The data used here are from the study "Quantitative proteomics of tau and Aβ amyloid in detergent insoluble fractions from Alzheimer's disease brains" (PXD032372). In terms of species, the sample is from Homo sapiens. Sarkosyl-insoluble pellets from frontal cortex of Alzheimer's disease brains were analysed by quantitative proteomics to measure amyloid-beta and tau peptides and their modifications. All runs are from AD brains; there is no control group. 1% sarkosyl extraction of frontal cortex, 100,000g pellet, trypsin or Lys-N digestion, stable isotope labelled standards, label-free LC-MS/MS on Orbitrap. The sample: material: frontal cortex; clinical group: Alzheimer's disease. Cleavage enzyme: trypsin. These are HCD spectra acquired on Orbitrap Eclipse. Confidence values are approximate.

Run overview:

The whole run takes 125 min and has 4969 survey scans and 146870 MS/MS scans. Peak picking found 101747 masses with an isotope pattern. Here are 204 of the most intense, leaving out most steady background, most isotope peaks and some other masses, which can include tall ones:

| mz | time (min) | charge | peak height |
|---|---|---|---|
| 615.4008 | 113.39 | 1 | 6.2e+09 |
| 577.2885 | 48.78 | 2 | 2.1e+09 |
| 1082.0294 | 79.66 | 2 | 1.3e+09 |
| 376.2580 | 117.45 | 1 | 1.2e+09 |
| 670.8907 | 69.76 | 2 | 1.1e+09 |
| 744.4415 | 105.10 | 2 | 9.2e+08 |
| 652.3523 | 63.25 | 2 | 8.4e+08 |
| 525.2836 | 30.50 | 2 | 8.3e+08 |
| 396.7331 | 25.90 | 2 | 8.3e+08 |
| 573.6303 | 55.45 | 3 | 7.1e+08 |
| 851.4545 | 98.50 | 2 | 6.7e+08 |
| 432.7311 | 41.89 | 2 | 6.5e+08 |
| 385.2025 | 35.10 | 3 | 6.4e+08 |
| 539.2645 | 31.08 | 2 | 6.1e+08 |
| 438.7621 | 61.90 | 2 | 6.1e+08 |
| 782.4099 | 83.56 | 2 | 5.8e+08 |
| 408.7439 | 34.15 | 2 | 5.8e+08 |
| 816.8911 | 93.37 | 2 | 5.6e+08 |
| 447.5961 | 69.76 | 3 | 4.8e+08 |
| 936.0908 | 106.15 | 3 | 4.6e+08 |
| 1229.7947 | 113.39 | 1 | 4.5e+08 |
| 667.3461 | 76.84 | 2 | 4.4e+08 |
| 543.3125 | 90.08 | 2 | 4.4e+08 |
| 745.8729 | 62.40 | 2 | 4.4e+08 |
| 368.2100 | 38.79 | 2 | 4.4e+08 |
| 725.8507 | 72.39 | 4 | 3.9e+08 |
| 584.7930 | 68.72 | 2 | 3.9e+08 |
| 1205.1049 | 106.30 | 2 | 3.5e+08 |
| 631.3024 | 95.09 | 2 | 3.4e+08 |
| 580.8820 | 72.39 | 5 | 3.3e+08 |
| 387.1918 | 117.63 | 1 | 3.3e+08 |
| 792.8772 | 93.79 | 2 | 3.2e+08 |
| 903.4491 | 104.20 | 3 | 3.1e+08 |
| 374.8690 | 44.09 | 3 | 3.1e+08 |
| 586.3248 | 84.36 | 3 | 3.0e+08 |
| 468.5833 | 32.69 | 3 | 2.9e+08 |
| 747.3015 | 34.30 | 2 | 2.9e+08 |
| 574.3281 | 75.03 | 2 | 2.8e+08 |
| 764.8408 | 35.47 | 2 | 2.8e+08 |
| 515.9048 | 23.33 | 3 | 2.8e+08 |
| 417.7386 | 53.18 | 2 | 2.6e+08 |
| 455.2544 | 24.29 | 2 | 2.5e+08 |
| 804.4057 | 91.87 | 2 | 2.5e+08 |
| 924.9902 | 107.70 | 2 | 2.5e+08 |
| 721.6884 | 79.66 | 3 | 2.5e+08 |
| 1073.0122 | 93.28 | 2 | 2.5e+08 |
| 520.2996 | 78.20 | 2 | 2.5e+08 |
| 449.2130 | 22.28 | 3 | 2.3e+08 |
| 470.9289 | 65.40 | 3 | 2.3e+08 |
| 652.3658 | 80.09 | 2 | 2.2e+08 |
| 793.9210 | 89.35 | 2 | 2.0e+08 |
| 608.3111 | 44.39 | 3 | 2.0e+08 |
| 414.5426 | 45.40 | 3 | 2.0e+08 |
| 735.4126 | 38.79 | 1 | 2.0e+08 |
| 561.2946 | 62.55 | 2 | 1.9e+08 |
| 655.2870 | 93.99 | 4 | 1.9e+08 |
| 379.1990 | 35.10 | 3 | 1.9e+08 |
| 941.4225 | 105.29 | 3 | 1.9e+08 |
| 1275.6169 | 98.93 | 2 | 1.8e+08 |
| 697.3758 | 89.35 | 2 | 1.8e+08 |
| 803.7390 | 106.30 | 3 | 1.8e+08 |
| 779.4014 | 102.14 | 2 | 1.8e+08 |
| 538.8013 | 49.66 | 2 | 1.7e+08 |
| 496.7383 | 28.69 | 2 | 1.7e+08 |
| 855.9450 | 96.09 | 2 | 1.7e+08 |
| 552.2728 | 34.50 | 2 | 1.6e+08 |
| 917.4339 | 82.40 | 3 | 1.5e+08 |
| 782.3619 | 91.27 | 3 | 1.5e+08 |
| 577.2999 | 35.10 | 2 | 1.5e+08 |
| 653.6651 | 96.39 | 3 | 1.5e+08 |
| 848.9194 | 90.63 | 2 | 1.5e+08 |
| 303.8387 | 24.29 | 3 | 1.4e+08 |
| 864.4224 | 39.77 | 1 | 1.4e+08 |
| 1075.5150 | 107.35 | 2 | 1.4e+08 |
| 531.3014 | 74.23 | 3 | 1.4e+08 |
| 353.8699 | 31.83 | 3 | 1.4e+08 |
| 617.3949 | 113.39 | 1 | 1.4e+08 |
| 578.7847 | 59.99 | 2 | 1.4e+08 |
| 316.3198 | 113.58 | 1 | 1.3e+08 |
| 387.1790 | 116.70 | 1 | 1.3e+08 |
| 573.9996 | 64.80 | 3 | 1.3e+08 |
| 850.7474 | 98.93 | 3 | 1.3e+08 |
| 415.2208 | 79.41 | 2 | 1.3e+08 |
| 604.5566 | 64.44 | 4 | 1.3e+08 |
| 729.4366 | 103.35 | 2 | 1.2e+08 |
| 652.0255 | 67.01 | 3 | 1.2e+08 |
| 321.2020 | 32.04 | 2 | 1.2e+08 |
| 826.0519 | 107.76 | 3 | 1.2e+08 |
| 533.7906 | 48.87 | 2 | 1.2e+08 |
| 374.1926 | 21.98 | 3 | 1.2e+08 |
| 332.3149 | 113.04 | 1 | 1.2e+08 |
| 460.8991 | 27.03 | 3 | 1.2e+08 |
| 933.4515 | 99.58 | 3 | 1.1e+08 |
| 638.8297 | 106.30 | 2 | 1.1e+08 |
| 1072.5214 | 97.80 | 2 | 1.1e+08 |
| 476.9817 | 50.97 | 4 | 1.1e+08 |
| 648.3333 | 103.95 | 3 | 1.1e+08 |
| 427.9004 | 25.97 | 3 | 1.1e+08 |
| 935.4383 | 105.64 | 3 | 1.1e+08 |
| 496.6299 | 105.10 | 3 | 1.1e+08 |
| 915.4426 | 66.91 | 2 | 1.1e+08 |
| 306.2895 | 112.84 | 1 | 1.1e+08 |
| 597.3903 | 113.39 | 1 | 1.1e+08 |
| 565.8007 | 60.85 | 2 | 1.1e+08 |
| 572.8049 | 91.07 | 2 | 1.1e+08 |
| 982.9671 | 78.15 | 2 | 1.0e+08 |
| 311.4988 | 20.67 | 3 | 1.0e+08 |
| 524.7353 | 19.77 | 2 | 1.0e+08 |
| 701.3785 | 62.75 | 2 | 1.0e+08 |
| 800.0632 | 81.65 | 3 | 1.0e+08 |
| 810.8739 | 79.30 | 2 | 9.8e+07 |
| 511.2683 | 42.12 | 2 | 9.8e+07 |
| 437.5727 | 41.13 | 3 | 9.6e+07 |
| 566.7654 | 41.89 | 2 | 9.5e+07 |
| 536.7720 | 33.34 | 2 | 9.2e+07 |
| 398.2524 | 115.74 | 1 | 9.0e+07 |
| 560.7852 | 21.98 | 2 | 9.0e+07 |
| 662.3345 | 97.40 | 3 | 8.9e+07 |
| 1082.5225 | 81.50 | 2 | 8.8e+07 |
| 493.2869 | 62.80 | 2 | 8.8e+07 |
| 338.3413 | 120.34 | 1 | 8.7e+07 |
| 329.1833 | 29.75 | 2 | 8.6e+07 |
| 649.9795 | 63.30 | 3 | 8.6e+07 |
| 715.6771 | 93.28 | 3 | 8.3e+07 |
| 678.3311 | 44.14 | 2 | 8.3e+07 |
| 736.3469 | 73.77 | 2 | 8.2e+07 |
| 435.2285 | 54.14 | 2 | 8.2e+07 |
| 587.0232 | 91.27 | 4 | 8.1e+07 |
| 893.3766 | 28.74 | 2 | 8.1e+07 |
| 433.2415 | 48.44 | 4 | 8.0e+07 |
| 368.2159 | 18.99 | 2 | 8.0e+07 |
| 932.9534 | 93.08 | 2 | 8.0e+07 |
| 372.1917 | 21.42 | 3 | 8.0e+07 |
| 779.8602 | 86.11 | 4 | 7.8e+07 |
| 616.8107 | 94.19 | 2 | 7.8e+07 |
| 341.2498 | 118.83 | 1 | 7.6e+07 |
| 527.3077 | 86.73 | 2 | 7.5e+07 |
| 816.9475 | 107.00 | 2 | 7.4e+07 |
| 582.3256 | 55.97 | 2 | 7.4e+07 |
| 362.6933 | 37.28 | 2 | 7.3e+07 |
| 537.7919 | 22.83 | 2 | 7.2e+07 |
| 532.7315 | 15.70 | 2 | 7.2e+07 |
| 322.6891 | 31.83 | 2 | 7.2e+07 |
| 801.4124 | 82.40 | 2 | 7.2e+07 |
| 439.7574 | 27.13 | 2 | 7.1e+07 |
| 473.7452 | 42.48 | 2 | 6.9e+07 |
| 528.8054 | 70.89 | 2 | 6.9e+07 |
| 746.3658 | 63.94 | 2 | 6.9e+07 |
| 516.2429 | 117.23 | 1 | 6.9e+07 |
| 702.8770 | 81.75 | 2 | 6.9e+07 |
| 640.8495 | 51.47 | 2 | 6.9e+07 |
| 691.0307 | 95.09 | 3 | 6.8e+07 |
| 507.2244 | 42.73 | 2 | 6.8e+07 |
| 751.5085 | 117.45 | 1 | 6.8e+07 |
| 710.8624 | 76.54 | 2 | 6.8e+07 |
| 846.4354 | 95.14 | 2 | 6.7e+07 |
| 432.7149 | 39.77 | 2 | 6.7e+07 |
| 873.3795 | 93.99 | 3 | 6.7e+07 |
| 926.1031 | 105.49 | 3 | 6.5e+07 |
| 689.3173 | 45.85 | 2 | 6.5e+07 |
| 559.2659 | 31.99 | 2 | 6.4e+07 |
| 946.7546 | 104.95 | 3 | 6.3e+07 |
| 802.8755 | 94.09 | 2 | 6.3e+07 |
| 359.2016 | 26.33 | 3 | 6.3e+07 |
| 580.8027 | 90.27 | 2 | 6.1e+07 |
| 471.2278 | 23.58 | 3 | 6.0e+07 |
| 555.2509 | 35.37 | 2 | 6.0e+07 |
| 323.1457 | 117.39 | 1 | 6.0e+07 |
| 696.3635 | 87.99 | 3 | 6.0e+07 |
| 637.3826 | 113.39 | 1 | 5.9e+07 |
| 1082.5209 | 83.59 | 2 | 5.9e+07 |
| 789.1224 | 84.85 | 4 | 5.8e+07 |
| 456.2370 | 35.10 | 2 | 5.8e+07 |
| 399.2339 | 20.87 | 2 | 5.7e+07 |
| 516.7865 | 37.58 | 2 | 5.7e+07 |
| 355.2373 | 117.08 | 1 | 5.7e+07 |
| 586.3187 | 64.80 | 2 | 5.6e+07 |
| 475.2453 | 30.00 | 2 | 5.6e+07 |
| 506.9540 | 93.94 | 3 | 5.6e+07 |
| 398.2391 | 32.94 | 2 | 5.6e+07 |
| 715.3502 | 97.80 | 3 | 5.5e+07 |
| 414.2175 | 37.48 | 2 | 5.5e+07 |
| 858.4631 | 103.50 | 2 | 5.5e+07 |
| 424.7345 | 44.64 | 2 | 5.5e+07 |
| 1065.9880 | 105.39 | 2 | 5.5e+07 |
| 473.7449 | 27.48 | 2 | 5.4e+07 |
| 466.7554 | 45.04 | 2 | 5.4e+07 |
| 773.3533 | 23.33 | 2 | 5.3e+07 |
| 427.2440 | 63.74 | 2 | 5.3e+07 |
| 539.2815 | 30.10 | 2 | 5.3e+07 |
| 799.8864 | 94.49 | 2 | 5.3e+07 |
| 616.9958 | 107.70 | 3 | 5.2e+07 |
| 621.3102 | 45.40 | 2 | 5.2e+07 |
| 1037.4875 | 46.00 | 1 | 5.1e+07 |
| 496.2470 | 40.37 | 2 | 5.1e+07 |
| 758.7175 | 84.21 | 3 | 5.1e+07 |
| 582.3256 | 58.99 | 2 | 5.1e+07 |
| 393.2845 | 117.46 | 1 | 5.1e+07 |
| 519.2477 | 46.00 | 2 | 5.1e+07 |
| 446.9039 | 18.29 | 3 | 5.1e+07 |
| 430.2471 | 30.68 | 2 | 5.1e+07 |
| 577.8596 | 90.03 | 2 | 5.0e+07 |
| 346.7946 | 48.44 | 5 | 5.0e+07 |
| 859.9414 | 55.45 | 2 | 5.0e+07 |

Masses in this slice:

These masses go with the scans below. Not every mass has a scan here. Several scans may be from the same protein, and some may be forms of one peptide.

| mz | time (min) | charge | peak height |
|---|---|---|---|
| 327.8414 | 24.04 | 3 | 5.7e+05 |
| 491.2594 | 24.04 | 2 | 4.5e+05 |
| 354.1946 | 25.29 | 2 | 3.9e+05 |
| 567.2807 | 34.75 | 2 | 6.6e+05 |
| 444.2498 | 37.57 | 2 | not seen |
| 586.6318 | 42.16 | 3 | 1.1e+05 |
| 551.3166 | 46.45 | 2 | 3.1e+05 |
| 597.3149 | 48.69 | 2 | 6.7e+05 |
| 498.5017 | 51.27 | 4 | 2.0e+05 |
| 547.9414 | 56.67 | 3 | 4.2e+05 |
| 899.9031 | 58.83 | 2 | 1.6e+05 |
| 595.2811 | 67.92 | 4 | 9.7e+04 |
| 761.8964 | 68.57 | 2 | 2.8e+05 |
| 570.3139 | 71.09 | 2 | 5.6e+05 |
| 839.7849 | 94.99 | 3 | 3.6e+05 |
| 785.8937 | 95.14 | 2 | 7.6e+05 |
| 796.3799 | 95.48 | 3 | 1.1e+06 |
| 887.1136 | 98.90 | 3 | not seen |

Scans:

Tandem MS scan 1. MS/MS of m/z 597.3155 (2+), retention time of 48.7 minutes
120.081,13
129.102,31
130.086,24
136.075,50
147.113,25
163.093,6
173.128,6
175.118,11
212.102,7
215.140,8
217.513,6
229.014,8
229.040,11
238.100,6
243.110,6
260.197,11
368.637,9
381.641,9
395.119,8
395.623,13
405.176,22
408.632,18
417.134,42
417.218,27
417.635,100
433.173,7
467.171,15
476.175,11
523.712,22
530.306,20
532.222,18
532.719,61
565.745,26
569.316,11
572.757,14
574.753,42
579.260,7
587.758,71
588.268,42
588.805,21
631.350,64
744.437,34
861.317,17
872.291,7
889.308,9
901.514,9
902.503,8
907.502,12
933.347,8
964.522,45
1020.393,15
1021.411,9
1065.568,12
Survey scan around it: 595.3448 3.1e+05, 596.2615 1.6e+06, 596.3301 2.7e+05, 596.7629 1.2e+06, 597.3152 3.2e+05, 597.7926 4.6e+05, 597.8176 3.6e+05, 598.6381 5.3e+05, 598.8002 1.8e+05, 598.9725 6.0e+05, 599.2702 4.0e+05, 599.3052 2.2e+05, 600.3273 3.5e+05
Matched peaks:
ion	m/z
y1+	175.118
y4+	417.218
y5+	530.306
y6+	631.350
y7+	744.437
y8+	907.502
y9+	964.522
y10+	1065.568
b2-H2O+	212.102
b4-NH3+	433.173
precursor-NH3++	588.805
int GGQ	243.110
Y immonium	136.075
Proposed sequence: QTGYLTIGGQR (confident, 99%)

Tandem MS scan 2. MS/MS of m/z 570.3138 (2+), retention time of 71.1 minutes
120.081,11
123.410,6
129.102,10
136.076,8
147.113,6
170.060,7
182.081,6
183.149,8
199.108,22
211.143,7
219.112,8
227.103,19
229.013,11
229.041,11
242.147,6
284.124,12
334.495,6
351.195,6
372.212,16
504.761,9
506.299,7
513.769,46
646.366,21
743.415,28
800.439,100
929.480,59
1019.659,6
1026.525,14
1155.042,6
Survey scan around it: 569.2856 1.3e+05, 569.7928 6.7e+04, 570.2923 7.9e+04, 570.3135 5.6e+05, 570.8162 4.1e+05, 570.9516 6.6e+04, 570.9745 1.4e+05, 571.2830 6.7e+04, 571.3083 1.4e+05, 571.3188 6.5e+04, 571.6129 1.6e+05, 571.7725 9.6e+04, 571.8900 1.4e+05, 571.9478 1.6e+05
Matched peaks:
ion	m/z
y5+	646.366
y6+	743.415
y6++	372.212
y7+	800.439
y8+	929.480
y9+	1026.525
y9++	513.769
b2+	211.143
y9-H2O++	504.761
a2+	183.149
int PE-CO	199.108
int PE	227.103
int PEG	284.124
F immonium	120.081
Proposed sequence: LPEGPPNFLR (confident, 99%)

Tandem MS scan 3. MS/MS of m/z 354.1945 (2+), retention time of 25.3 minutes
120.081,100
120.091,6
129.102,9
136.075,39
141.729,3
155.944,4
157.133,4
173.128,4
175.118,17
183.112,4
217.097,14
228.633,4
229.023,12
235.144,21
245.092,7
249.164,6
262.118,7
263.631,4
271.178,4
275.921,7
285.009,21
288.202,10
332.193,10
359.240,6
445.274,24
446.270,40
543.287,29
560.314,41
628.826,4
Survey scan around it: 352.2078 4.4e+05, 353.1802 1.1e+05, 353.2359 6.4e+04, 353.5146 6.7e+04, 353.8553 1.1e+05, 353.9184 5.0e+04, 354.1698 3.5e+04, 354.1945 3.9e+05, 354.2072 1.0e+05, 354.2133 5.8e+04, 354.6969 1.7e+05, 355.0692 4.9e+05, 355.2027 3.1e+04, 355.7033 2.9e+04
Matched peaks:
ion	m/z
y1+	175.118
y3+	359.240
y4+	446.270
y6+	560.314
b3+	262.118
y6-NH3+	543.287
F immonium	120.081
Proposed sequence: FGGSLAR (probable, 90%)

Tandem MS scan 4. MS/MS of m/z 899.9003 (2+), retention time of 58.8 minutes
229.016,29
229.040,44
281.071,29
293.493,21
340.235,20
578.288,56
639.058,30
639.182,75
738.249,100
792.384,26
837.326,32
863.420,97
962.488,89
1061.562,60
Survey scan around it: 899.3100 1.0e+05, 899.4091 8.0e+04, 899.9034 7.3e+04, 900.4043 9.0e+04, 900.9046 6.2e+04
Matched peaks:
ion	m/z
y5+	578.288
y7+	792.384
y8+	863.420
y9+	962.488
y10+	1061.562
b2+	281.071
b5+	639.182
b6+	738.249
b7+	837.326
Proposed sequence: C[Pyro-carbamidomethyl]HEDNVVVAVDSTTNR (possible, 40%) / none of these (possible, 60%)

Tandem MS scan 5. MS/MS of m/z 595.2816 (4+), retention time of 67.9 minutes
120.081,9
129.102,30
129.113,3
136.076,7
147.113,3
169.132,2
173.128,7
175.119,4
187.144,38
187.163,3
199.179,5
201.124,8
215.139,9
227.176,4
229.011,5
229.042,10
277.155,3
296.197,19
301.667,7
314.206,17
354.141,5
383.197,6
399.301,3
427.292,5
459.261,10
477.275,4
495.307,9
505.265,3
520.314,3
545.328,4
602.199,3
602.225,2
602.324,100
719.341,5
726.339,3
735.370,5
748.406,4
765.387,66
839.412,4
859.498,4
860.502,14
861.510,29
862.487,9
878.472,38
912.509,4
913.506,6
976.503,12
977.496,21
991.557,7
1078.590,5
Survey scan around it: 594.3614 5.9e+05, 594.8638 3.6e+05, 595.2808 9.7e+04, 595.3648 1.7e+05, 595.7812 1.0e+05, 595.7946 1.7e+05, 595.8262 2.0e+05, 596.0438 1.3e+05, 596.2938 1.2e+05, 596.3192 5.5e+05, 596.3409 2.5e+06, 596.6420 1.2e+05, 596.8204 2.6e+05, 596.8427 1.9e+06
Matched peaks:
ion	m/z
y1+	147.113
b5+	602.324
b5++	301.667
b6+	765.387
b6++	383.197
b7+	878.472
a1+	129.102
F immonium	120.081
Y immonium	136.076
Proposed sequence: [Carbamidomethyl]-VVMKSYLSGMPEC[Carbamidomethyl]KFGMNDK (unlikely, 30%) / none of these (likely, 70%)

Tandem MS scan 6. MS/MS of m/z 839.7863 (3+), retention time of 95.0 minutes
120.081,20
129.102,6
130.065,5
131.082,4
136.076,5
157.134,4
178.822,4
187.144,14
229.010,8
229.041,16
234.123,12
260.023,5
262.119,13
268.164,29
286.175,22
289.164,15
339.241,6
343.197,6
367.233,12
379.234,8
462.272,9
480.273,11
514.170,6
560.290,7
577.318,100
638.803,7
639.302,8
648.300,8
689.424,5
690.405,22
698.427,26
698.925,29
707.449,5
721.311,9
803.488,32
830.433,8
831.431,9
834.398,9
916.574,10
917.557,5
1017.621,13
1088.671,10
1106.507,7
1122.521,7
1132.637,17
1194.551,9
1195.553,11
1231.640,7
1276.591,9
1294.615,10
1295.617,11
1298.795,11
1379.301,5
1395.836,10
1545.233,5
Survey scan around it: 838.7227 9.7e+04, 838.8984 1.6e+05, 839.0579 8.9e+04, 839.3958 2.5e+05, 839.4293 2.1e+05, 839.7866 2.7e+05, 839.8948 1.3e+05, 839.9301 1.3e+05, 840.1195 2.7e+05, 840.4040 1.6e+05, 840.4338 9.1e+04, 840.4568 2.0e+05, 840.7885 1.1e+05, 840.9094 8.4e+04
Matched peaks:
ion	m/z
y4+	480.273
y5+	577.318
y5++	289.164
y6+	690.405
y7+	803.488
y8+	916.574
y9+	1017.621
y12+	1298.795
y13+	1395.836
y13++	698.427
b2+	262.119
b6+	721.311
b7+	834.398
y5-NH3+	560.290
y13-H2O++	689.424
a2+	234.123
int LAT-H2O	268.164
int LAT	286.175
int PPLA	379.234
F immonium	120.081
y13++ iso1	698.925
Proposed sequence: NFTTQELSSNPPLATILIPPHAR (confident, 99%)

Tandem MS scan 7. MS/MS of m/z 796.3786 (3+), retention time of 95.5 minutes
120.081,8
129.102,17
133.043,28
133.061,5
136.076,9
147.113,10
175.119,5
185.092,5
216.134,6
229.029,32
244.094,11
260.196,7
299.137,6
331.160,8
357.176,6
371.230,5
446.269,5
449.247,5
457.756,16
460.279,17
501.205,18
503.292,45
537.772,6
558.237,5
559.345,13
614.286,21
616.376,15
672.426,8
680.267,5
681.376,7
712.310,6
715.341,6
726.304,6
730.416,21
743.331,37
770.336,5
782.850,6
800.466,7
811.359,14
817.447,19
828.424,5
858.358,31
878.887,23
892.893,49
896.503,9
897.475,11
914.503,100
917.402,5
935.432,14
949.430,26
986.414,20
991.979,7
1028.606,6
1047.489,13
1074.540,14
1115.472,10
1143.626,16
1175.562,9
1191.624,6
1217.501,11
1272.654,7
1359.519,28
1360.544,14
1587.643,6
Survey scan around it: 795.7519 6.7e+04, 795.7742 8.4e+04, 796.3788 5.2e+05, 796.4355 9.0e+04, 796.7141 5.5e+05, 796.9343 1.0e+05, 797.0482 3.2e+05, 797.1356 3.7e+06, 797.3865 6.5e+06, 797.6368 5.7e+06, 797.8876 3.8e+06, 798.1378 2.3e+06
Matched peaks:
ion	m/z
y1+	147.113
y2+	260.196
y4+	460.279
y5+	559.345
y6+	672.426
y9+	1028.606
y10+	1143.626
y11+	1272.654
b5+	501.205
b6+	614.286
b7+	743.331
b8+	858.358
b9+	986.414
b10+	1115.472
b10++	558.237
b12+	1359.519
b12++	680.267
b14+	1587.643
y1-H2O+	129.102
y3-H2O+	371.230
y8-H2O++	449.247
b6-NH3++	299.137
b7-NH3+	726.304
a7+	715.341
int IDQ	357.176
Proposed sequence: RGDGDLEDQEEDIDQIVAEIK (confident, 99%)
Probable co-eluting peptide: SKDYEFM[Oxidation]WNPHLGYILTC[Carbamidomethyl]PSNLGTGLR (4+, m/z 797.13): y1+ 175.119, b2+ 216.134, b3+ 331.160, y4+ 446.269, y5+ 503.292, y6+ 616.376, y7+ 730.416, b6+ 770.336, y8+ 817.447, y9+ 914.503, y10+ 1074.540

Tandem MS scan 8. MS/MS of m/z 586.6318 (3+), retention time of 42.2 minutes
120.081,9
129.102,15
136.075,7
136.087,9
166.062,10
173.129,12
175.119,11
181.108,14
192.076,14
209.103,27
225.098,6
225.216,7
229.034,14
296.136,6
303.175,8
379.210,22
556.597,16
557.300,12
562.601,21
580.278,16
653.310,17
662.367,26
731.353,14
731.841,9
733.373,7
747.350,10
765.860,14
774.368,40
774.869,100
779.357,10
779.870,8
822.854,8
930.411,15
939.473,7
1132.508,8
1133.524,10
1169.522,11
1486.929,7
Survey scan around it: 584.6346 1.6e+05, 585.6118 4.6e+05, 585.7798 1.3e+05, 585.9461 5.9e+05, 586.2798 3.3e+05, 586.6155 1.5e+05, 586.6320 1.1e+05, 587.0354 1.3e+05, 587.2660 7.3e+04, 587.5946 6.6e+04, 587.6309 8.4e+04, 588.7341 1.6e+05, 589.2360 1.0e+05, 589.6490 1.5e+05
Matched peaks: none
Proposed sequence: not identified

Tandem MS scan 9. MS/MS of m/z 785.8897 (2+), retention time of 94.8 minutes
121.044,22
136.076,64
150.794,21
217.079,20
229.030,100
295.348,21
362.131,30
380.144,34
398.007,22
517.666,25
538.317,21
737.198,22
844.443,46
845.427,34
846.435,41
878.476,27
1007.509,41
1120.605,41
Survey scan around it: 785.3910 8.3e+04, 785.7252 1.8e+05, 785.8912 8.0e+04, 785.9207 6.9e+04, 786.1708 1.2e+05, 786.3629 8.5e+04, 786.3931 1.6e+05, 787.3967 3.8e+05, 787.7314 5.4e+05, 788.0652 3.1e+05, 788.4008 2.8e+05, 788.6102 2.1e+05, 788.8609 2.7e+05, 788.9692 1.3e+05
Matched peaks:
ion	m/z
y7+	878.476
y8+	1007.509
y9+	1120.605
b2+	217.079
b3+	380.144
b3-H2O+	362.131
Y immonium	136.076
Proposed sequence: DTYALEQSLEFVR (probable, 90%)

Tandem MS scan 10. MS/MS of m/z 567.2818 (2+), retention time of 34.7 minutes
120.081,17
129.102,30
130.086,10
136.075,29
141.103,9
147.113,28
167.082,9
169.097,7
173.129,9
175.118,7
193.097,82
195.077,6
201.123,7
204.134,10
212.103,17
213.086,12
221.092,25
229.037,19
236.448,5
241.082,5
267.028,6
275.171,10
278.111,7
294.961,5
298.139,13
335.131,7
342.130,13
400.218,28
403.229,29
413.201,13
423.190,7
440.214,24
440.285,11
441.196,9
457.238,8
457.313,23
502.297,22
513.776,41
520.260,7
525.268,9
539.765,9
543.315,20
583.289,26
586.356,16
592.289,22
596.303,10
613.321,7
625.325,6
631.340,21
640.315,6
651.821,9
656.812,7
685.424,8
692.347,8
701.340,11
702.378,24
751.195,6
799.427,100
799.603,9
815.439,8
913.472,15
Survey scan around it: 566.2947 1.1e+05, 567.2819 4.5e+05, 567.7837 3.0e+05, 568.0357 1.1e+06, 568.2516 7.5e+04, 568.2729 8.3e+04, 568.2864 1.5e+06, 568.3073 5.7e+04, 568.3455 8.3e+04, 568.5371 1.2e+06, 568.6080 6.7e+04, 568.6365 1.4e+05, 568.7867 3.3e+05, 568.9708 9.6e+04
Matched peaks:
ion	m/z
y1+	147.113
y2+	204.134
y3+	275.171
y5+	403.229
y6+	502.297
y7+	631.340
y8+	702.378
y9+	799.427
y9++	400.218
y10+	913.472
y10++	457.238
b2+	221.092
b3+	335.131
y1-H2O+	129.102
y1-NH3+	130.086
a2+	193.097
int PA-CO	141.103
int PA	169.097
int NP	212.103
int YN	278.111
int PAE	298.139
int PAEVGA	525.268
Y immonium	136.075
Proposed sequence: GYNPAEVGAAGK (confident, 99%)

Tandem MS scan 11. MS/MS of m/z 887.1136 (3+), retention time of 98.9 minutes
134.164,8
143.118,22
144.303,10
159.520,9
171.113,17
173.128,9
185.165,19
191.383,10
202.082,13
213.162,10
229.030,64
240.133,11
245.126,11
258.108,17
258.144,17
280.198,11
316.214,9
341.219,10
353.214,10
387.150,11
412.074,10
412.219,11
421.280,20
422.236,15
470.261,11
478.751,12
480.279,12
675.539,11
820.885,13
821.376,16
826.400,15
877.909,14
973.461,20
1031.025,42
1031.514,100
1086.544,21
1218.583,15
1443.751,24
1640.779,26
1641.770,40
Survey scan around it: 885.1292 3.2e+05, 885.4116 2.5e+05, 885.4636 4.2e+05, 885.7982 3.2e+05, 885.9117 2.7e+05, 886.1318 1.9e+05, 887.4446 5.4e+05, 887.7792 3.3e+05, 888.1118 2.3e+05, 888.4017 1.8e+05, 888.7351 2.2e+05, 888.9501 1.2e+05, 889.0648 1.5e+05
Matched peaks:
ion	m/z
y4+	480.279
y11+	1218.583
y15+	1640.779
y15++	820.885
y19++	1031.025
b2+	213.162
b3+	341.219
b4+	470.261
y20-H2O++	1086.544
a2+	185.165
int QEE	387.150
int PPLL	421.280
y15+ iso1	1641.770
Proposed sequence: VLQEEPPLLPGHMGFSGDFQSFVK (probable, 90%)

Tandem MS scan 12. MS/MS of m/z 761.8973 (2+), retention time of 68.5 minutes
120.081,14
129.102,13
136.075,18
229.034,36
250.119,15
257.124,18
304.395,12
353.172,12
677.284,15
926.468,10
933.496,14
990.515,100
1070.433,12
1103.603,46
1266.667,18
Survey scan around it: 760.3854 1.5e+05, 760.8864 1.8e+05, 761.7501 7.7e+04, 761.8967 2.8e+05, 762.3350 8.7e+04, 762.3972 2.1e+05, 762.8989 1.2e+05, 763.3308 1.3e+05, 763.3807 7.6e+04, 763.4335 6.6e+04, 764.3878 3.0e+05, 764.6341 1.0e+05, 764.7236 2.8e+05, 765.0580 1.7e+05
Matched peaks:
ion	m/z
y8+	933.496
y9+	990.515
y10+	1103.603
y11+	1266.667
b3+	257.124
Y immonium	136.075
Proposed sequence: AANYLGSTQLLSER (probable, 90%)

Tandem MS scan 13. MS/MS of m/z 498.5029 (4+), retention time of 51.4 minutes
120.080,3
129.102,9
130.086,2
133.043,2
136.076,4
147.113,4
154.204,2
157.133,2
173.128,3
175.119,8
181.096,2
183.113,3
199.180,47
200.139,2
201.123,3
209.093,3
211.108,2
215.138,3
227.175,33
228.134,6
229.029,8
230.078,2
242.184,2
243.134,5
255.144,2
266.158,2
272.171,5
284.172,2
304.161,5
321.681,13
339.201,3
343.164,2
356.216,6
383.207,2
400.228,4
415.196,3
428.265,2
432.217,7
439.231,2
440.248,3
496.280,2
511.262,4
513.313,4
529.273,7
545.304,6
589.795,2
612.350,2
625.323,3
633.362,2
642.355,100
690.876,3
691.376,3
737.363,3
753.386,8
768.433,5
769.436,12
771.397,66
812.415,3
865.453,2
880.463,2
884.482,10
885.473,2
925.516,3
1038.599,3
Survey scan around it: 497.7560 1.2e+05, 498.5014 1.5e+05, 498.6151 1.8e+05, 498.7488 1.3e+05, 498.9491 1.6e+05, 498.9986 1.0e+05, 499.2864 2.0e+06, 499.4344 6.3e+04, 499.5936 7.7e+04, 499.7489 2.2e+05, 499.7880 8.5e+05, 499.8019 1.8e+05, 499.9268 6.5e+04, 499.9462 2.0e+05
Matched peaks:
ion	m/z
y1+	175.119
y2+	272.171
y3+	400.228
y4+	529.273
y5+	642.355
y5++	321.681
b2+	242.184
b3+	428.265
b9++	589.795
y2-NH3+	255.144
y3-NH3+	383.207
y4-H2O+	511.262
y5-NH3+	625.323
C(cam) immonium	133.043
Proposed sequence: LKWPHEQVC[Carbamidomethyl]NGLEQPR (confident, 99%)
Probable co-eluting peptide: LLEPLQER (2+, m/z 499.29): b2+ 227.175, y2+ 304.161, b3+ 356.216, y3+ 432.217, y4+ 545.304, y6+ 771.397, y7+ 884.482

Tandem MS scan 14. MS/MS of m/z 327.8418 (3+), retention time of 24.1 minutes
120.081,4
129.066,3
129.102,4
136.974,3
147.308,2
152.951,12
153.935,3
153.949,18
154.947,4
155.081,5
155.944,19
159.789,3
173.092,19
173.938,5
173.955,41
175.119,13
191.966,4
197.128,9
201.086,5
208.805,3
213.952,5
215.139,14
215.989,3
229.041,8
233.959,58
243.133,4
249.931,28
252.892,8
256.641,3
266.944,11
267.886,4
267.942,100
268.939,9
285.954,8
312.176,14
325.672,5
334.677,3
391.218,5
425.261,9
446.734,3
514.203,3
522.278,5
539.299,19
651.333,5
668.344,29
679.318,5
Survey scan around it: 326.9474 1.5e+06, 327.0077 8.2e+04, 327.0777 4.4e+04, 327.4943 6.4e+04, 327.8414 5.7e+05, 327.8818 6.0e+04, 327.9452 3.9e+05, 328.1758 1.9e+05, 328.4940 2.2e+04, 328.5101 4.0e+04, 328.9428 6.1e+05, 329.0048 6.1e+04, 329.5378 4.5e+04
Matched peaks:
ion	m/z
y1+	175.119
y2+	312.176
y3+	425.261
y4+	539.299
y5+	668.344
y5++	334.677
y6++	391.218
b2+	201.086
y4-NH3+	522.278
y5-H2O++	325.672
y7-H2O++	446.734
a2+	173.092
Proposed sequence: AEIENLHR (confident, 99%)

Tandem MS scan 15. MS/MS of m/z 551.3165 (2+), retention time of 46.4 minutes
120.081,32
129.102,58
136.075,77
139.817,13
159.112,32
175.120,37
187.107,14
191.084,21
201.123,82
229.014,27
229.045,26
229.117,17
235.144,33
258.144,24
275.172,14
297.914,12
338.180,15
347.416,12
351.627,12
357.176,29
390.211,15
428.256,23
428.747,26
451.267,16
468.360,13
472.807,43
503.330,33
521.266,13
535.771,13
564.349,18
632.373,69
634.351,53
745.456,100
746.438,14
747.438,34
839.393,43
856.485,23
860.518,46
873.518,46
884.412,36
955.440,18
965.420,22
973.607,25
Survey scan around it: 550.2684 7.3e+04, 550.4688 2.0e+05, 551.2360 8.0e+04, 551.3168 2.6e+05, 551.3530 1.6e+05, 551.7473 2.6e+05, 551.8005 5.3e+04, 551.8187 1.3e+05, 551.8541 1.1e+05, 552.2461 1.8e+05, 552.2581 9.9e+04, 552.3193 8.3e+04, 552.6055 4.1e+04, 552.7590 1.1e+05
Matched peaks:
ion	m/z
y1+	175.120
y4+	503.330
y5+	632.373
y6+	745.456
y7+	873.518
b2+	229.117
b3+	357.176
y7-NH3+	856.485
y7-H2O++	428.256
y7-NH3++	428.747
a2+	201.123
Proposed sequence: DLQIESLKR (confident, 99%)

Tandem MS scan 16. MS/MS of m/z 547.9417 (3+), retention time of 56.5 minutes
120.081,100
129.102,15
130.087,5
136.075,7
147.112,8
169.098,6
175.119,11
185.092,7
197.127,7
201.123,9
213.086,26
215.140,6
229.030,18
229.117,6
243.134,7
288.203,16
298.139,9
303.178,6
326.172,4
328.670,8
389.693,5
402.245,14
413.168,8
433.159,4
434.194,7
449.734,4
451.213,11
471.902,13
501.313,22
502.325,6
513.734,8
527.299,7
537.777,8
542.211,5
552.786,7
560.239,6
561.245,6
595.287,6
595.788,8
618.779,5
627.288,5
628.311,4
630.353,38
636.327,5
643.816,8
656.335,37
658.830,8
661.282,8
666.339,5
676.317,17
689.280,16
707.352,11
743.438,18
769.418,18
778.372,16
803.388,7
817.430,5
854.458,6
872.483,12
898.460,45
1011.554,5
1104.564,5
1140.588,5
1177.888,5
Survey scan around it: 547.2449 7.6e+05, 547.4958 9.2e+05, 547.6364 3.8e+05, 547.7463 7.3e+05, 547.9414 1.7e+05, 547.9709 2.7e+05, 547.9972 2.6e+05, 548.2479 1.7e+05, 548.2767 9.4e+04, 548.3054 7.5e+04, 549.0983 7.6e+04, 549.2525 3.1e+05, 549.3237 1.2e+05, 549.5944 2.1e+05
Matched peaks:
ion	m/z
y1+	175.119
y2+	288.203
y6+	778.372
y6++	389.693
y9+	1104.564
y9++	552.786
y11++	658.830
y12++	707.352
y12+++	471.902
b2+	229.117
b3+	326.172
a2+	201.123
Y immonium	136.075
Proposed sequence: IDPPDPTKPDYDIR (probable, 90%)
Probable co-eluting peptide: IRQEEIEIEVVQR (3+, m/z 547.64): y2+ 303.178, y3+ 402.245, y4+ 501.313, y5+ 630.353, b5+ 656.335, y6+ 743.438, b6+ 769.418, y7+ 872.483, b7+ 898.460, b9+ 1140.588

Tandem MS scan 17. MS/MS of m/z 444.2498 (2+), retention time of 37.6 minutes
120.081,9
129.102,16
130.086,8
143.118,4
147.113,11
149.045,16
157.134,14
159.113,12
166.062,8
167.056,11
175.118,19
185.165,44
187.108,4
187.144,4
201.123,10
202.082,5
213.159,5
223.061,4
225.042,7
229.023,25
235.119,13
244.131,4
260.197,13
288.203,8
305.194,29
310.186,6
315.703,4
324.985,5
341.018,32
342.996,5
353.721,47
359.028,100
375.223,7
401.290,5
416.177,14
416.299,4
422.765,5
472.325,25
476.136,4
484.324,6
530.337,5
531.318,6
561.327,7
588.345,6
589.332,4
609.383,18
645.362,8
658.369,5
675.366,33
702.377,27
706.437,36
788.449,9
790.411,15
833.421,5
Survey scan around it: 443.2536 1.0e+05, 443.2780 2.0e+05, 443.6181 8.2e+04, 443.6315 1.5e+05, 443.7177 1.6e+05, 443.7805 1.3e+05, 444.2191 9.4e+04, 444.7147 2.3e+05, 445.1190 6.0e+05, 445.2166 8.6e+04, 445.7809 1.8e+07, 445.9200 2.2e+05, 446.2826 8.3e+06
Matched peaks:
ion	m/z
y1+	175.118
y2+	288.203
y3+	401.290
y4+	530.337
Proposed sequence: TGAQELLR (possible, 60%) / none of these (possible, 40%)
Probable co-eluting peptide: VINSVDIK (2+, m/z 444.26): y1+ 147.113, b2+ 213.159, y2+ 260.197, y3+ 375.223, y5+ 561.327, y6+ 675.366, y7+ 788.449

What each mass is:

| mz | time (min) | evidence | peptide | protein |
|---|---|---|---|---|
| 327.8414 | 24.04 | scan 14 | AEIENLHR | MOG |
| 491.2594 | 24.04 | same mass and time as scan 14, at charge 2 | AEIENLHR | MOG |
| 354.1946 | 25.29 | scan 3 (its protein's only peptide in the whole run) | FGGSLAR | MPDU1 (rests on one peptide) |
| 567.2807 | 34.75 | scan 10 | GYNPAEVGAAGK | EIF2B5 |
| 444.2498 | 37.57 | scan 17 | TGAQELLR (uncertain) | GSN, if the peptide is right |
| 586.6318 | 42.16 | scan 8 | no label | - |
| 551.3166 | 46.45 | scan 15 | DLQIESLKR | HIP1R |
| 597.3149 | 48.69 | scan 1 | QTGYLTIGGQR | MAP2K7 |
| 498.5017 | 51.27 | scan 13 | LKWPHEQVC[Carbamidomethyl]NGLEQPR | APBA2 |
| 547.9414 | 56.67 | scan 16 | IDPPDPTKPDYDIR | MAP2K7 |
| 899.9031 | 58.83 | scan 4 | C[Pyro-carbamidomethyl]HEDNVVVAVDSTTNR (only a guess) | EIF2B5, if the peptide is right |
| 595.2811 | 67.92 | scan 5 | [Carbamidomethyl]-VVMKSYLSGMPEC[Carbamidomethyl]KFGMNDK (only a guess) | AP2M1, if the peptide is right |
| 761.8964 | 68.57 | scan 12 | AANYLGSTQLLSER | APBA2 |
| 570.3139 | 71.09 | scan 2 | LPEGPPNFLR | HIP1R |
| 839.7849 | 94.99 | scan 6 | NFTTQELSSNPPLATILIPPHAR | GSK3B |
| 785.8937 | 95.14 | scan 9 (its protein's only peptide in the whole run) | DTYALEQSLEFVR | GRM3 (rests on one peptide) |
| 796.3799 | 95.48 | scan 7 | RGDGDLEDQEEDIDQIVAEIK | APBA2 |
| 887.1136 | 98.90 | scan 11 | VLQEEPPLLPGHMGFSGDFQSFVK | MAP2K7 |

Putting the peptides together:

- Scans 1, 11 and 16: 3 peptides of Dual specificity mitogen-activated protein kinase kinase 7 (MAP2K7, O14733). These scans cover residues 102-112, 289-302 and 335-358 of its 419 residues.
- Scans 2 and 15: 2 peptides of Huntingtin-interacting protein 1-related protein (HIP1R, O75146). These scans cover residues 282-291 and 353-361 of its 1068 residues.
- Scans 7, 12 and 13: 3 peptides of Amyloid-beta A4 precursor protein-binding family A member 2 (APBA2, Q99767). These scans cover residues 214-234, 311-326 and 373-386 of its 749 residues.